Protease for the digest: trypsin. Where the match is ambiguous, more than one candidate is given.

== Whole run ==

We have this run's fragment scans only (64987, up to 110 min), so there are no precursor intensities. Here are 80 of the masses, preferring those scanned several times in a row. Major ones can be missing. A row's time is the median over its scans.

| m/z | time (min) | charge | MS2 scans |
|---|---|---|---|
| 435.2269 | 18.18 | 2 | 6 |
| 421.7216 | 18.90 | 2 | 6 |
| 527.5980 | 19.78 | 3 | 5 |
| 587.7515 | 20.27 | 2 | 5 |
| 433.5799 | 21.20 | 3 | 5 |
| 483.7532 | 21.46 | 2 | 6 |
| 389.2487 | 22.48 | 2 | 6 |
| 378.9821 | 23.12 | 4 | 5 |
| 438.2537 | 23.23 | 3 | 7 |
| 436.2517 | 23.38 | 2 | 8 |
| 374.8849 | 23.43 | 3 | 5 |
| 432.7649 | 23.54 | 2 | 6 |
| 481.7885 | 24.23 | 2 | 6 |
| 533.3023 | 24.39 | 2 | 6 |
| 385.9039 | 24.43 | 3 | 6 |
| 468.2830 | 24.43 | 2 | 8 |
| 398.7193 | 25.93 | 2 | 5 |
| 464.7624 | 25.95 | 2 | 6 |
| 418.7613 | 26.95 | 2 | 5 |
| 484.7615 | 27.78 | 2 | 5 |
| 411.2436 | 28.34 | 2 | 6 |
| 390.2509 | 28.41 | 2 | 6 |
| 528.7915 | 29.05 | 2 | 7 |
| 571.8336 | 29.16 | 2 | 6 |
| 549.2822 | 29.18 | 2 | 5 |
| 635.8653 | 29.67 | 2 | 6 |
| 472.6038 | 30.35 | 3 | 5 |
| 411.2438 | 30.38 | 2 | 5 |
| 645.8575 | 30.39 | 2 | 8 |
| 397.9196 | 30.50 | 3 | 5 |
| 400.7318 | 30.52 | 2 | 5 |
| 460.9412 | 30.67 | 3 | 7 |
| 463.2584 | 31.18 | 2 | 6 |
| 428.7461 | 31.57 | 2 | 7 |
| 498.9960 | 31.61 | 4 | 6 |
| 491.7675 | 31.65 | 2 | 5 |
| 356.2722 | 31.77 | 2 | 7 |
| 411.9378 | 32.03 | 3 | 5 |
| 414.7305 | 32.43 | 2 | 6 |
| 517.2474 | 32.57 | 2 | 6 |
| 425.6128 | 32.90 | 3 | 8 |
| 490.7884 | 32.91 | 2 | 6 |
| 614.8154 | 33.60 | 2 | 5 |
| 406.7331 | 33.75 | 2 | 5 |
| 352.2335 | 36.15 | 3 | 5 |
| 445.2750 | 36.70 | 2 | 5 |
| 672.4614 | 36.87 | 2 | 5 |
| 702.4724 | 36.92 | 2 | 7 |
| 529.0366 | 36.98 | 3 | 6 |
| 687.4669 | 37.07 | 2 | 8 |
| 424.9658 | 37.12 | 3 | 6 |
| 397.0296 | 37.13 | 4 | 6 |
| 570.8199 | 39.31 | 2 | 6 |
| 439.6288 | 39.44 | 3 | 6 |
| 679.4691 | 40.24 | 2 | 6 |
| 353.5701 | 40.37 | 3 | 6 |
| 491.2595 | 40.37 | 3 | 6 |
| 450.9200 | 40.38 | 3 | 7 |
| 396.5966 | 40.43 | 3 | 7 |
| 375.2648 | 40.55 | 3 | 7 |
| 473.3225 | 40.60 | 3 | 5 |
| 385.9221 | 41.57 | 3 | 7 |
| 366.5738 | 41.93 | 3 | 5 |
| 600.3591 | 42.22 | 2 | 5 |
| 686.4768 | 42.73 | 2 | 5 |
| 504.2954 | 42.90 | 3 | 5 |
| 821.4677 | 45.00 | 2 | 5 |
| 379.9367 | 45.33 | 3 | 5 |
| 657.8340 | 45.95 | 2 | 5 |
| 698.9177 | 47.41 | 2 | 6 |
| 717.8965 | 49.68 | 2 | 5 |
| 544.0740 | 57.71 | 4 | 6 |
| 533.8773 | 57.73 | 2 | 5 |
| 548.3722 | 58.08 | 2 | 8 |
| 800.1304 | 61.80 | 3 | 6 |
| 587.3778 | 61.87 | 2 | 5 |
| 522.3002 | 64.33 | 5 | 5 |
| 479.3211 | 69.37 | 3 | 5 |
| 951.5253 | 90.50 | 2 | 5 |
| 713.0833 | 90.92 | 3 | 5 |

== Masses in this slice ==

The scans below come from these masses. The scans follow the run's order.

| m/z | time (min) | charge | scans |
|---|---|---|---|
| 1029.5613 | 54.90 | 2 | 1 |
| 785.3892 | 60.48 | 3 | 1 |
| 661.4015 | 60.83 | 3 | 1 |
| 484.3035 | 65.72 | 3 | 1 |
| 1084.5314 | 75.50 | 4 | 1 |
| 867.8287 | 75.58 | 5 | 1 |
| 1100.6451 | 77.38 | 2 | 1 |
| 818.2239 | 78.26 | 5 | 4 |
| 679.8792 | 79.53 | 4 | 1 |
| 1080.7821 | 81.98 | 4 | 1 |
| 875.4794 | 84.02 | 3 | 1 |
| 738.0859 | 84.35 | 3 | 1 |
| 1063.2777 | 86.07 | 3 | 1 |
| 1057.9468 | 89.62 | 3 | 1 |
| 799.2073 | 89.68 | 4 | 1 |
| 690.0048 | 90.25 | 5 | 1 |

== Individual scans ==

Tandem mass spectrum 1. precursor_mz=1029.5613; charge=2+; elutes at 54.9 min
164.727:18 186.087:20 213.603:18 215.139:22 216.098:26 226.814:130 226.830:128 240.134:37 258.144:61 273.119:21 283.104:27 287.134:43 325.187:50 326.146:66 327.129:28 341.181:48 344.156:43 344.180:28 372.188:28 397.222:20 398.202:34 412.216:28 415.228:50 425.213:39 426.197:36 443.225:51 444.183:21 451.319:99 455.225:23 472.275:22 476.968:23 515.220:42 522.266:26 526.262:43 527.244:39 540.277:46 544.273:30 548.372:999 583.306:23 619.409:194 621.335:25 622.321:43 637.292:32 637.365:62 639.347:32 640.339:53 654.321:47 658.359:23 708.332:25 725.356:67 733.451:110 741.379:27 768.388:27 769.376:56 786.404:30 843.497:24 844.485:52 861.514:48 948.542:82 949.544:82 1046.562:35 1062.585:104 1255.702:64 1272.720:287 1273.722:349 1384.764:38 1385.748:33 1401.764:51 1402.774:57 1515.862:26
Peak assignments:
548.372  y2
1273.722  y9 iso1
1272.720  y9
619.409  y3
733.451  y4
1062.585  y7
451.319  y1
949.544  y6 iso1
948.542  y6
326.146  b4-H2O
1255.702  y9-NH3
258.144  TGV internal
1402.774  y10 iso1
769.376  b8-NH3
844.485  y5-NH3
443.225  b5
1401.764  y10
415.228  a5
325.187  PIN internal
861.514  y5
654.321  PINSQN internal
540.277  PINSQ internal
344.156  b4
287.134  b3
526.262  b6-H2O
425.213  b5-H2O
527.244  b6-NH3
240.134  TGV-H2O internal
426.197  b5-NH3
639.347  b7-H2O
786.404  b8
544.273  b6
344.180  TLE internal
372.188  NTGV internal
412.216  PINS internal
327.129  b4-NH3
768.388  b8-H2O
216.098  NT internal
215.139  TL internal
444.183  NSQN internal
273.119  NTG internal
186.087  b2
First choice: ANTGVTLEPINSQNAPK[TMTpro]
Est. probability: 99%
Could also be: none

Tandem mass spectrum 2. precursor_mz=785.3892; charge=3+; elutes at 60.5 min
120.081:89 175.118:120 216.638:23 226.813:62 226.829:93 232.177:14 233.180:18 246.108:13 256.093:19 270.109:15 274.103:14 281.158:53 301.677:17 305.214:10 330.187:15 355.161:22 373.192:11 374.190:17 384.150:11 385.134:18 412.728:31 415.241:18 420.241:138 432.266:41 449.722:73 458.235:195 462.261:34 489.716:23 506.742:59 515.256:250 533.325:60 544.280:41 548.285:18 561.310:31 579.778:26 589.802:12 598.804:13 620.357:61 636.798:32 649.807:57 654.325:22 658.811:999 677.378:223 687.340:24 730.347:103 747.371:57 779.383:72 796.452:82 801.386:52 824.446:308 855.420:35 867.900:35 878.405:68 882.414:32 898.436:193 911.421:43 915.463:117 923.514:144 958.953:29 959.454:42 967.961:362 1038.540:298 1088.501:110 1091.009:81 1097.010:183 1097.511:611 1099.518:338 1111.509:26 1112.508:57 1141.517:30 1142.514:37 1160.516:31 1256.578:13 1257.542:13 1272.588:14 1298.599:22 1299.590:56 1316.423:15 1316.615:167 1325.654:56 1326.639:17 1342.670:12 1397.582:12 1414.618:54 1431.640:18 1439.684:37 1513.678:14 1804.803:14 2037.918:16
Peak assignments:
658.811  y12++
967.961  y18++
824.446  b5
1038.540  b7
515.256  y9++
677.378  b4
458.235  y8++
898.436  y8-NH3
1316.615  y12
923.514  b6
420.241  b1
175.118  y1
915.463  y8
730.347  y6-NH3
120.081  imm. F
796.452  a5
449.722  y8-NH3++
779.383  precursor-H2O+++
620.357  b3
533.325  b2
506.742  y9-NH3++
649.807  y12-H2O++
747.371  y6
1299.590  y12-NH3
1325.654  b10
1414.618  y13-NH3
281.158  y4++
801.386  y7-NH3
911.421  y17++
959.454  y18-NH3++
432.266  y3
544.280  y4-NH3
1142.514  y10-NH3 iso1
1439.684  b11
867.900  y16++
561.310  y4
1141.517  y10-NH3
958.953  y18-H2O++
579.778  y10++
216.638  y3++
355.161  PAGE internal
1298.599  y12-H2O
256.093  DGT-H2O internal
1431.640  y13
415.241  y3-NH3
374.190  y6++
274.103  DGT internal
1513.678  y14-NH3
1804.803  y17-NH3
305.214  cleaved tag
First choice: [TMTpro]-DLSGFVDGTENPAGEETRR
Est. probability: 99%
Could also be: none

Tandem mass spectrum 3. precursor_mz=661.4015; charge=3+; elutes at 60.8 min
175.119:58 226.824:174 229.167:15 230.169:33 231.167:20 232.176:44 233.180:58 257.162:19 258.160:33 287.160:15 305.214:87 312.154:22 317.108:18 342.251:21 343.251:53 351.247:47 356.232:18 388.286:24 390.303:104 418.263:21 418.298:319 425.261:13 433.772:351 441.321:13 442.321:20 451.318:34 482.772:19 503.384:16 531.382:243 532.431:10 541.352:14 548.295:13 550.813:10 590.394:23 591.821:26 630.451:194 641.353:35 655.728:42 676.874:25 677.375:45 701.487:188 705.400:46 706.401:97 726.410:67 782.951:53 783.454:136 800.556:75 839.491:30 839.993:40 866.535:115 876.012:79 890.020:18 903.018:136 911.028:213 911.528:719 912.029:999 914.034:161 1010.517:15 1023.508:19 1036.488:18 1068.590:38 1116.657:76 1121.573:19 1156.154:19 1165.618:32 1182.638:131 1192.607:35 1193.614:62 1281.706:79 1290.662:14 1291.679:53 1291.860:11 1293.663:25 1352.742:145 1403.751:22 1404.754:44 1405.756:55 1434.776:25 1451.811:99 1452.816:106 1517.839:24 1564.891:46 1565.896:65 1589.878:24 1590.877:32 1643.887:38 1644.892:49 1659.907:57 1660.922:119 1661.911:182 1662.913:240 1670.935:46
Peak assignments:
433.772  y5++
418.298  b1
531.382  b2
630.451  b3
701.487  b4
1352.742  y10
1182.638  y8
866.535  y5
1452.816  y11 iso1
390.303  a1
1451.811  y11
305.214  cleaved tag
1281.706  y9
1116.657  b8
800.556  b5
726.410  y11++
1565.896  y12 iso1
175.119  y1
782.951  y12++
1564.891  y12
655.728  precursor-NH3+++
1068.590  y7
641.353  y9++
1165.618  y8-NH3
591.821  y8++
1434.776  y11-NH3
676.874  y10++
590.394  y2-NH3
482.772  y6-NH3++
317.108  NSD internal
503.384  a2
425.261  y5-NH3++
First choice: [TMTpro]-LIVAVNSDASTK[TMTpro]R
Est. probability: 99%
Could also be: none

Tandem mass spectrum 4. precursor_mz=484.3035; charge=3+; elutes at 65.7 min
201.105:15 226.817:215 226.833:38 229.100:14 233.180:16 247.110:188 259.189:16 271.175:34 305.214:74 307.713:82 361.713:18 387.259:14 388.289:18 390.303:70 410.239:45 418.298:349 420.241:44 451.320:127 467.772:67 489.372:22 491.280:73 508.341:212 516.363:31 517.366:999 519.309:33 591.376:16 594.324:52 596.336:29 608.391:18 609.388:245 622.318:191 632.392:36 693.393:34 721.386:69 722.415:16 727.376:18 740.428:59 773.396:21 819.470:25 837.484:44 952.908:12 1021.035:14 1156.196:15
Peak assignments:
517.366  b2
418.298  b1
609.388  y3
508.341  y2
451.320  y1
305.214  cleaved tag
390.303  a1
467.772  y6++
740.428  y4
410.239  y5-H2O++
837.484  y5
819.470  y5-H2O
489.372  a2
361.713  y4-H2O++
722.415  y4-H2O
591.376  y3-H2O
201.105  PM-CO internal
229.100  PM internal
First choice: [TMTpro]-IVPPMTGK[TMTpro]
Est. probability: 99%
Could also be: none

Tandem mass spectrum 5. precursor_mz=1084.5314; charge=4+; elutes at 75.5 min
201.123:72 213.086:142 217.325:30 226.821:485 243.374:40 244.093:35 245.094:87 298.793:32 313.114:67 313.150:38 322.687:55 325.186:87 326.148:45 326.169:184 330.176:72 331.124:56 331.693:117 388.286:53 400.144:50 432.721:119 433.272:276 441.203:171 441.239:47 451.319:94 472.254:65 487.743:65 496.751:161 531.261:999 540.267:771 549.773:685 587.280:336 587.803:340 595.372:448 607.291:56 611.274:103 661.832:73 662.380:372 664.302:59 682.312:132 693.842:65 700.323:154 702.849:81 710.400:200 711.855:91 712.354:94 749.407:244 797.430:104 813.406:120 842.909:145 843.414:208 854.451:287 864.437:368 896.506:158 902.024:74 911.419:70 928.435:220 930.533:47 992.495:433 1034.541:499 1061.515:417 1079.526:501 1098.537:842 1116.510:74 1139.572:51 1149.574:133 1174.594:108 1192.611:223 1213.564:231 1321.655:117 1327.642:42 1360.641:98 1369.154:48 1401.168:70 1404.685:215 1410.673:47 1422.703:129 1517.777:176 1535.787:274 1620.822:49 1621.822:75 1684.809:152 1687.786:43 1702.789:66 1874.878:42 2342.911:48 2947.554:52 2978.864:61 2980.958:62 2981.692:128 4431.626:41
Peak assignments:
1098.537  y8
549.773  y8++
1079.526  b7
1034.541  y8-CH4SO
595.372  y3
992.495  b6
1061.515  b7-H2O
662.380  b3
864.437  b5
587.280  PLNFD internal
854.451  y6
433.272  b1
1535.787  b11
749.407  b4
1213.564  y9
1192.611  b8
928.435  y15-NH3++
1404.685  b10-H2O
843.414  y13++ iso1
710.400  y4
1517.777  b11-H2O
1684.809  y13
842.909  y13++
213.086  DP internal
1149.574  y9-CH4SO
1422.703  b10
1321.655  b9
1174.594  b8-H2O
797.430  y5
1360.641  y10
451.319  y1
245.094  PM[Oxidation] internal
325.186  PLN internal
1621.822  y13-CH4SO iso1
201.123  SI internal
313.114  QSD-H2O internal
472.254  PLNF internal
331.124  QSD internal
607.291  y9++
1620.822  y13-CH4SO
1410.673  y11-CH4SO
313.150  PTGG internal
244.093  DQ internal
First choice: [TMTpro]-QTQSDQSIETLPTGGQSTAIDSTPLNFDPM[Oxidation]GSDSGK[TMTpro]
Est. probability: 99%
Could also be: none

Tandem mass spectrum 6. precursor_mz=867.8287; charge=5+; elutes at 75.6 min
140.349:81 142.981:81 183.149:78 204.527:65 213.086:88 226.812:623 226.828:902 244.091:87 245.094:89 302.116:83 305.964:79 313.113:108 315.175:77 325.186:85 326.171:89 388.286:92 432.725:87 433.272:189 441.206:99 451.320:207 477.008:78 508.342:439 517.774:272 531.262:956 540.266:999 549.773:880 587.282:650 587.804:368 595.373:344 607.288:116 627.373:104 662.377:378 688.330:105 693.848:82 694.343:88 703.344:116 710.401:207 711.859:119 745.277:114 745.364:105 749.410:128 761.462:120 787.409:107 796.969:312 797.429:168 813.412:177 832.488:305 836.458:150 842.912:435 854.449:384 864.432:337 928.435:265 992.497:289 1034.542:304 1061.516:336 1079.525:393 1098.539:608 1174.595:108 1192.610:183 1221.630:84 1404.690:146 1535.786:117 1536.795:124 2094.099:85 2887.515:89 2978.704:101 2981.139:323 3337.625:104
Same neutral mass as scan 5, at another charge and at about the same time. The peaks in common include that scan's y3, y4, y5, y6, y8, y8++, y9++ and y13++.
Peak assignments:
549.773  y8++
587.282  PLNFD internal
1098.539  y8
508.342  y2
842.912  y13++
1079.525  b7
854.449  y6
662.377  b3
595.373  y3
864.432  b5
1061.516  b7-H2O
1034.542  y8-CH4SO
992.497  b6
517.774  y8-CH4SO++
928.435  y15-NH3++
451.320  y1
710.401  y4
433.272  b1
1192.610  b8
797.429  y5
1404.690  b10-H2O
749.410  b4
1536.795  b11 iso1
1535.786  b11
607.288  y9++
1174.595  b8-H2O
441.206  PTGGQ internal
245.094  PM[Oxidation] internal
213.086  DP internal
244.091  DQ internal
325.186  PLN internal
302.116  PM[Oxidation]G internal
First choice: [TMTpro]-QTQSDQSIETLPTGGQSTAIDSTPLNFDPM[Oxidation]GSDSGK[TMTpro]
Est. probability: 90%
Could also be: none

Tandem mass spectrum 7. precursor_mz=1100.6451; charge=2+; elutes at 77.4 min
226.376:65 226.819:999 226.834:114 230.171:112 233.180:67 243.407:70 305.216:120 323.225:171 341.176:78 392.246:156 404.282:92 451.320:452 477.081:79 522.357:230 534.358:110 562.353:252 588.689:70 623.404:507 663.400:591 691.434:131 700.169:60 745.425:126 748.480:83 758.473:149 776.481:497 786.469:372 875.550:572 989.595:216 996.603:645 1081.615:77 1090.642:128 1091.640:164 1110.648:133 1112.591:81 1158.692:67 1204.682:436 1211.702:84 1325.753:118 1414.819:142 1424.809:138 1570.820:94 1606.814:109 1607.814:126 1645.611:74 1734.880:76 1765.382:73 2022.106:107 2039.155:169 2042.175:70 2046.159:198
Peak assignments:
996.603  y6
663.400  b4
875.550  b6
623.404  y3
776.481  b5
451.320  y1
1204.682  b9
786.469  y4
562.353  b3
522.357  y2
989.595  b7
1091.640  precursor-H2O++
392.246  b1
758.473  b5-H2O
1414.819  b11
1424.809  y10
1110.648  y7
1090.642  b8
305.216  cleaved tag
1325.753  y9
534.358  a3
1211.702  y8
First choice: [TMTpro]-SGLTIVNTNPLYTAK[TMTpro]
Est. probability: 99%
Could also be: none

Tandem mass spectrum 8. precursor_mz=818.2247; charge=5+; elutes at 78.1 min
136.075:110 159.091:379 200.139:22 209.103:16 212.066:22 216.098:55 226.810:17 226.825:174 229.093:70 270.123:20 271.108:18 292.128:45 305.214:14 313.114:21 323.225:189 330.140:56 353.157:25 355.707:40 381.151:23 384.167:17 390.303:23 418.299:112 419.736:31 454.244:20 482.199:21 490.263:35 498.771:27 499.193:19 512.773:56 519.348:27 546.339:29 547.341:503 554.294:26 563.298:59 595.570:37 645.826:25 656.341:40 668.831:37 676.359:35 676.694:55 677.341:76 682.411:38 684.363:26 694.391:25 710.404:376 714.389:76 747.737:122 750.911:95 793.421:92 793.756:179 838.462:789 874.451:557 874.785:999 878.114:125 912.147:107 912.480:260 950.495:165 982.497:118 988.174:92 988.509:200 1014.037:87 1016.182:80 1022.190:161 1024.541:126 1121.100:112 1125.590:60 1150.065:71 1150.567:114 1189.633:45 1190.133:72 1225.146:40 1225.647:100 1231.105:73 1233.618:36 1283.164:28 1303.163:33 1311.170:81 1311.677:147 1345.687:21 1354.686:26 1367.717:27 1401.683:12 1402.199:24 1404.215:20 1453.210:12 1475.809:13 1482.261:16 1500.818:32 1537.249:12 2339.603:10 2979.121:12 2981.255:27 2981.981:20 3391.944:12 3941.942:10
Peak assignments: nothing assigned
First choice: unknown

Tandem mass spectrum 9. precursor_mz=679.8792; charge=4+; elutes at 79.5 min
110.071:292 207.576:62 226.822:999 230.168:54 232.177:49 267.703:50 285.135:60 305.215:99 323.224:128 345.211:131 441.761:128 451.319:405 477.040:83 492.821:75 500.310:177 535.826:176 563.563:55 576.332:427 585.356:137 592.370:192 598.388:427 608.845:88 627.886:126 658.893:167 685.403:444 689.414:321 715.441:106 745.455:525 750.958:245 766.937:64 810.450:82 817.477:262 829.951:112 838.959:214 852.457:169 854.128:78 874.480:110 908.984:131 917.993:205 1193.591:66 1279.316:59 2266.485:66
Peak assignments:
745.455  y3
685.403  b7++
598.388  y2
451.319  y1
110.071  imm. H
838.959  b10++
917.993  b12++
592.370  b5++
500.310  b3++
535.826  b4++
908.984  b12-H2O++
441.761  y4++
627.886  b6++
829.951  b10-H2O++
874.480  b11++
305.215  cleaved tag
810.450  b9++
766.937  b8++
285.135  HF internal
First choice: [TMTpro]-K[TMTpro]FDAIADYSGASHFFK[TMTpro]
Est. probability: 99%
Could also be: none

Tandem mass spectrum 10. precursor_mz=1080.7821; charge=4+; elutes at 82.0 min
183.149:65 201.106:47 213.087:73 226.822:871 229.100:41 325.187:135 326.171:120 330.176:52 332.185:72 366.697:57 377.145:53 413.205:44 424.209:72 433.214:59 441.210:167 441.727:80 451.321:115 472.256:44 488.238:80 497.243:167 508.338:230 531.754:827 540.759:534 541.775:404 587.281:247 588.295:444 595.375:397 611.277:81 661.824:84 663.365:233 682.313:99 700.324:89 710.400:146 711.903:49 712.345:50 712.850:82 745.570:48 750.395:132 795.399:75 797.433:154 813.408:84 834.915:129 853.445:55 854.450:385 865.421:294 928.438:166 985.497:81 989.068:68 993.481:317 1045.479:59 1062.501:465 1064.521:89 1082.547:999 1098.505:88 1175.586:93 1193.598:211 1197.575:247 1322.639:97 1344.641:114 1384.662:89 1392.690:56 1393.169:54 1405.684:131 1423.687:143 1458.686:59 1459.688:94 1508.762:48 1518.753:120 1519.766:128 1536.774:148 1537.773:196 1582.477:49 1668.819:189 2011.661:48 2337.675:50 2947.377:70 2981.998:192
Compared with scan 5, the neutral mass is about 15.00 Da lighter. Recurring here: scan 5's y1, y3, y4, y5 and y6.
Peak assignments:
1082.547  y8
1062.501  b7-H2O
541.775  y8++
595.375  y3
854.450  y6
993.481  b6
865.421  b5
587.281  PLNFD internal
1197.575  y9
663.365  b3
508.338  y2
1193.598  b8
1537.773  b11 iso1
1668.819  y13
441.210  PTGGQ internal
797.433  y5
1536.774  b11
710.400  y4
1423.687  b10
325.187  PLN internal
750.395  b4
1405.684  b10-H2O
834.915  y13++
1519.766  b11-H2O iso1
1518.753  b11-H2O
451.321  y1
1344.641  y10
1322.639  b9
1459.688  y11 iso1
1175.586  b8-H2O
985.497  y7
213.087  DP internal
1458.686  y11
377.145  NFD internal
201.106  PM-CO internal
472.256  PLNF internal
229.100  PM internal
First choice: [TMTpro]-Q[Deamidated]TQSDQSIETLPTGGQSTAIDSTPLNFDPMGSDSGK[TMTpro]
Est. probability: 70%
Could also be: [TMTpro]-QTQ[Deamidated]SDQSIETLPTGGQSTAIDSTPLNFDPMGSDSGK[TMTpro] (prob. 25%)
The fragments leave the site open.

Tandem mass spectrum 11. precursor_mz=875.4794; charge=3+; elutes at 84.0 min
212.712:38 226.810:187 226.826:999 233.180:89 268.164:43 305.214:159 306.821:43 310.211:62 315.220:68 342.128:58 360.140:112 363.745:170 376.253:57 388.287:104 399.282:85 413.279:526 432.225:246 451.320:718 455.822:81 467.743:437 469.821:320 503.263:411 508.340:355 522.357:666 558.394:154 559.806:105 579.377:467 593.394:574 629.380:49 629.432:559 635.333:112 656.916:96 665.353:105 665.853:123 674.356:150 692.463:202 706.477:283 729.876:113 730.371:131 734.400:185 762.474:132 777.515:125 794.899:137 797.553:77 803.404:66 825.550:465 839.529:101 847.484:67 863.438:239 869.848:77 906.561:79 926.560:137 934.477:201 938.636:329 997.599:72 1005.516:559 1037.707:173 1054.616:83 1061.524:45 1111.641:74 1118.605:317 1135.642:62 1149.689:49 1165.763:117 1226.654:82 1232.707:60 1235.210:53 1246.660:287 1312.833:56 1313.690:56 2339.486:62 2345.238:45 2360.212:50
Peak assignments:
451.320  y1
522.357  y2
593.394  y3
1005.516  b8
1118.605  b9
1246.660  b10
706.477  y4
863.438  b6
934.477  b7
734.400  b5
305.214  cleaved tag
777.515  y5
635.333  b4
360.140  TEE internal
906.561  y6
342.128  TEE-H2O internal
376.253  b1
First choice: [TMTpro]-ADGSVEAALQTEELEAIAAK[TMTpro]
Est. probability: 99%
Could also be: none

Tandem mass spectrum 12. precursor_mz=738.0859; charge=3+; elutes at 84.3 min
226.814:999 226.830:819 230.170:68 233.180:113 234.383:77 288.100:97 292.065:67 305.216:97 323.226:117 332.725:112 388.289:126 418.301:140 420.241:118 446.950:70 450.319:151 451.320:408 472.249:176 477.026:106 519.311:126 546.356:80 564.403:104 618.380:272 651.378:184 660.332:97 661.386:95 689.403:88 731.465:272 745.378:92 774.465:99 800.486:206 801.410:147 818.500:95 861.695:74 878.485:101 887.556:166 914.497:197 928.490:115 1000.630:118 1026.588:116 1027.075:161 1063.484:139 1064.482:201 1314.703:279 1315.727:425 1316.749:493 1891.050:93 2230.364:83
Peak assignments:
451.320  y1
887.556  b5
418.301  b1
1000.630  b6
928.490  y6
774.465  b4
305.216  cleaved tag
661.386  b3
546.356  b2
First choice: [TMTpro]-LQDLLLFHSTSSDK[TMTpro]
Est. probability: 90%
Could also be: none

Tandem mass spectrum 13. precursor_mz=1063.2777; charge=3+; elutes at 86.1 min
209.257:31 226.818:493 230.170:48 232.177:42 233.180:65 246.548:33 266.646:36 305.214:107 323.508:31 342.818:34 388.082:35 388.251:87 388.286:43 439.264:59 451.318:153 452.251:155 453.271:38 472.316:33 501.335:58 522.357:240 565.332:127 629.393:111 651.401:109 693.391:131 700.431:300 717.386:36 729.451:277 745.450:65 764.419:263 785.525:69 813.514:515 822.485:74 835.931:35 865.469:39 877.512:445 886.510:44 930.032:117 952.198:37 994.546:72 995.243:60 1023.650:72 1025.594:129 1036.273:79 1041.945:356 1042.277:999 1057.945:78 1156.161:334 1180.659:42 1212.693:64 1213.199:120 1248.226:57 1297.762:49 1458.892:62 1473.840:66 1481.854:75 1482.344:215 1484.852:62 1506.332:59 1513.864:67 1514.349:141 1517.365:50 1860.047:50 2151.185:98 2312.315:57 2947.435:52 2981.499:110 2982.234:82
Peak assignments:
1042.277  precursor-CH4SO+++ iso1
813.514  b5-CH4SO
877.512  b5
1041.945  precursor-CH4SO+++
1156.161  y16++
700.431  b4-CH4SO
729.451  y7++
764.419  b4
522.357  y2
452.251  b1
451.318  y1
693.391  b3
1025.594  y6
565.332  b2
1213.199  b17++ iso1
930.032  y12++
629.393  b3-CH4SO
651.401  y3
305.214  cleaved tag
822.485  y9++
1023.650  b7-CH4SO
994.546  y13++
1473.840  b11
1212.693  b17++
501.335  b2-CH4SO
1248.226  y18++
886.510  y11++
453.271  PLIE internal
First choice: [TMTpro]-M[Oxidation]LQALPLIESGAADK[TMTpro]FNLEAK[TMTpro]
Est. probability: 99%
Could also be: none

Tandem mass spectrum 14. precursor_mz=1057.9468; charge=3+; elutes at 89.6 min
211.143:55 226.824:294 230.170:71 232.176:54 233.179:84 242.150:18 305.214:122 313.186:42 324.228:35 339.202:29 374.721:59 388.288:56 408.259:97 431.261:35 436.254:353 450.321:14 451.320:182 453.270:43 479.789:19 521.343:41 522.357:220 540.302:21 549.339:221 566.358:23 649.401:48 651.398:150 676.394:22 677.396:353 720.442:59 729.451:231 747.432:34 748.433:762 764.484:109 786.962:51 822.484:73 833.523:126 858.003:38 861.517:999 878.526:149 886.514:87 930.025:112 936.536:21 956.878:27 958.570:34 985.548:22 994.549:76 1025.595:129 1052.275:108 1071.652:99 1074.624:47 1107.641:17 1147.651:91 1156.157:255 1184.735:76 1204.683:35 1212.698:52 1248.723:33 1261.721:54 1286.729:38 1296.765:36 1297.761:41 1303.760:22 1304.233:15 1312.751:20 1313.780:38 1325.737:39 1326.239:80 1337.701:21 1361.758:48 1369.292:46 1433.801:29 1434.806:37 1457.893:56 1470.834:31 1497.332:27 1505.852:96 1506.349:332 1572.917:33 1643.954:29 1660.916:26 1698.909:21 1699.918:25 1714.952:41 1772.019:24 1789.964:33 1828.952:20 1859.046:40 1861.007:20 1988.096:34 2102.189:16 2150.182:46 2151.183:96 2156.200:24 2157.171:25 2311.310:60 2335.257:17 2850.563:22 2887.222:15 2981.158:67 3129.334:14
Against scan 13, the neutral mass is about 15.99 Da lighter. Recurring here: that scan's y3, y6, y7++, y9++, y11++, y12++, y13++ and y16++. Shifted by that mass: that scan's b1 to 436.254, b2 to 549.339, b3 to 677.396, b4 to 748.433, b5 to 861.517.
Peak assignments:
861.517  b5
748.433  b4
436.254  b1
677.396  b3
1156.157  y16++
729.451  y7++
549.339  b2
522.357  y2
451.320  y1
651.398  y3
878.526  y5
1025.595  y6
833.523  a5
305.214  cleaved tag
930.025  y12++
764.484  y4
1052.275  precursor-NH3+++
1071.652  b7
408.259  a1
1147.651  b16++
886.514  y11++
1326.239  b19++ iso1
1184.735  b8
994.549  y13++
822.484  y9++
2311.310  y16
720.442  y7-H2O++
1457.893  y7
211.143  LP internal
1212.698  y17++
786.962  y8++
649.401  a3
453.270  PLIE internal
313.186  LQA internal
1297.761  b9-NH3 iso1
521.343  a2
1859.046  y12
1325.737  b19++
858.003  y10++
1313.780  b9
1296.765  b9-NH3
1204.683  b17++
324.228  LPL internal
958.570  b6
1988.096  y13
1572.917  y8
1643.954  y9
1772.019  y11
985.548  y13-H2O++
540.302  PLIES internal
242.150  LQ internal
1107.641  y15++
First choice: [TMTpro]-MLQALPLIESGAADK[TMTpro]FNLEAK[TMTpro]
Est. probability: 99%
Could also be: none

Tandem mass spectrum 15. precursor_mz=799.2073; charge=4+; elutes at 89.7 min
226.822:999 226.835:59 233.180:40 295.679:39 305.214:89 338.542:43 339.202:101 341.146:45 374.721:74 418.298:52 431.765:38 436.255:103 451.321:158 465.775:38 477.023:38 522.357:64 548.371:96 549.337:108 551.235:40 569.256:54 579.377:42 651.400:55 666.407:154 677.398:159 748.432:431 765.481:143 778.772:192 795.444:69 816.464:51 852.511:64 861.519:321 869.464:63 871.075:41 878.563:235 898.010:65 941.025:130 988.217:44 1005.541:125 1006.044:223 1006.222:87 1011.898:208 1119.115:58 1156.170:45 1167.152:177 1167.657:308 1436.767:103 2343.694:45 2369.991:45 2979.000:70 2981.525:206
Relative to scan 14, the neutral mass is about 21.98 Da heavier. Recurring here: scan 14's b1, b2, b3, b4, b5, y1, y2 and y3. Moved by the same mass, divided by the ion's charge: that scan's y12++ to 941.025, y13++ to 1005.541, y16++ to 1167.152.
Peak assignments:
748.432  b4
861.519  b5
1167.657  y16++ iso1
1006.044  y13++ iso1
1167.152  y16++
677.398  b3
451.321  y1
941.025  y12++
1005.541  y13++
549.337  b2
436.255  b1
305.214  cleaved tag
522.357  y2
651.400  y3
First choice: [TMTpro]-MLQALPLIESGAADK[TMTpro]FNLEAK[TMTpro] with a sodium ion in place of a proton (+21.982 Da) (unlocalised)
Est. probability: 90%
Could also be: none

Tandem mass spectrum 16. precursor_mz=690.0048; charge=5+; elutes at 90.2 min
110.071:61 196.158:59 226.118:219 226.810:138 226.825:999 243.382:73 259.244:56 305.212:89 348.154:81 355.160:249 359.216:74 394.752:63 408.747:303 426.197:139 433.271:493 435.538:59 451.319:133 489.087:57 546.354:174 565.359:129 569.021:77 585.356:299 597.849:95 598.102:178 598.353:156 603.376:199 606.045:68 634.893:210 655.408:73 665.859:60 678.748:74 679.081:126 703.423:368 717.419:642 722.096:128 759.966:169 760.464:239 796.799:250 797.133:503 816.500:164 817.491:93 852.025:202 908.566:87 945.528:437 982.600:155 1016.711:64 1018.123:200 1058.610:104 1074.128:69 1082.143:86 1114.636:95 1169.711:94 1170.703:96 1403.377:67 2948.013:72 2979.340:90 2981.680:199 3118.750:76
Peak assignments:
717.419  b4
797.133  y16+++ iso1
433.271  b1
945.528  b6
703.423  y7++
585.356  y5++
796.799  y16+++
355.160  PQE internal
760.464  y8++ iso1
226.118  PQ internal
634.893  y6++
852.025  y10++
603.376  b3
546.354  b2
759.966  y8++
426.197  PQEA internal
451.319  y1
565.359  y2
679.081  y13+++ iso1
1058.610  b7
1169.711  y5
305.212  cleaved tag
908.566  y11++
1082.143  y14++
348.154  EAF internal
678.748  y13+++
606.045  y11+++
110.071  imm. H
First choice: [TMTpro]-QIGNVELPQEAFLAILHVGK[TMTpro]DNK[TMTpro]
Est. probability: 99%
Could also be: none

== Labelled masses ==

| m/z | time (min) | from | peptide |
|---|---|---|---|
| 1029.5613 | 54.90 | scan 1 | ANTGVTLEPINSQNAPK[TMTpro] |
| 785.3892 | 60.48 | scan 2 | [TMTpro]-DLSGFVDGTENPAGEETRR |
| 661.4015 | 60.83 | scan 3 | [TMTpro]-LIVAVNSDASTK[TMTpro]R |
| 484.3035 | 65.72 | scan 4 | [TMTpro]-IVPPMTGK[TMTpro] |
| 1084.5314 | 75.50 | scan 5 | [TMTpro]-QTQSDQSIETLPTGGQSTAIDSTPLNFDPM[Oxidation]GSDSGK[TMTpro] |
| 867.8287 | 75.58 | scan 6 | [TMTpro]-QTQSDQSIETLPTGGQSTAIDSTPLNFDPM[Oxidation]GSDSGK[TMTpro] |
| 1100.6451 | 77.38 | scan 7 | [TMTpro]-SGLTIVNTNPLYTAK[TMTpro] |
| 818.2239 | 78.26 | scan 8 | unknown |
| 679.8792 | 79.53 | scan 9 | [TMTpro]-K[TMTpro]FDAIADYSGASHFFK[TMTpro] |
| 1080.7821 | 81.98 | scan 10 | [TMTpro]-Q[Deamidated]TQSDQSIETLPTGGQSTAIDSTPLNFDPMGSDSGK[TMTpro] (site uncertain) |
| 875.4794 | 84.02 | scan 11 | [TMTpro]-ADGSVEAALQTEELEAIAAK[TMTpro] |
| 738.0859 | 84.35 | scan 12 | [TMTpro]-LQDLLLFHSTSSDK[TMTpro] |
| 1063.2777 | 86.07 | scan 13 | [TMTpro]-M[Oxidation]LQALPLIESGAADK[TMTpro]FNLEAK[TMTpro] |
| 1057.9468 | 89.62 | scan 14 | [TMTpro]-MLQALPLIESGAADK[TMTpro]FNLEAK[TMTpro] |
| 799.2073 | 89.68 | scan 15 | [TMTpro]-MLQALPLIESGAADK[TMTpro]FNLEAK[TMTpro] with a sodium ion in place of a proton (+21.982 Da) (unlocalised) |
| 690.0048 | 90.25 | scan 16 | [TMTpro]-QIGNVELPQEAFLAILHVGK[TMTpro]DNK[TMTpro] |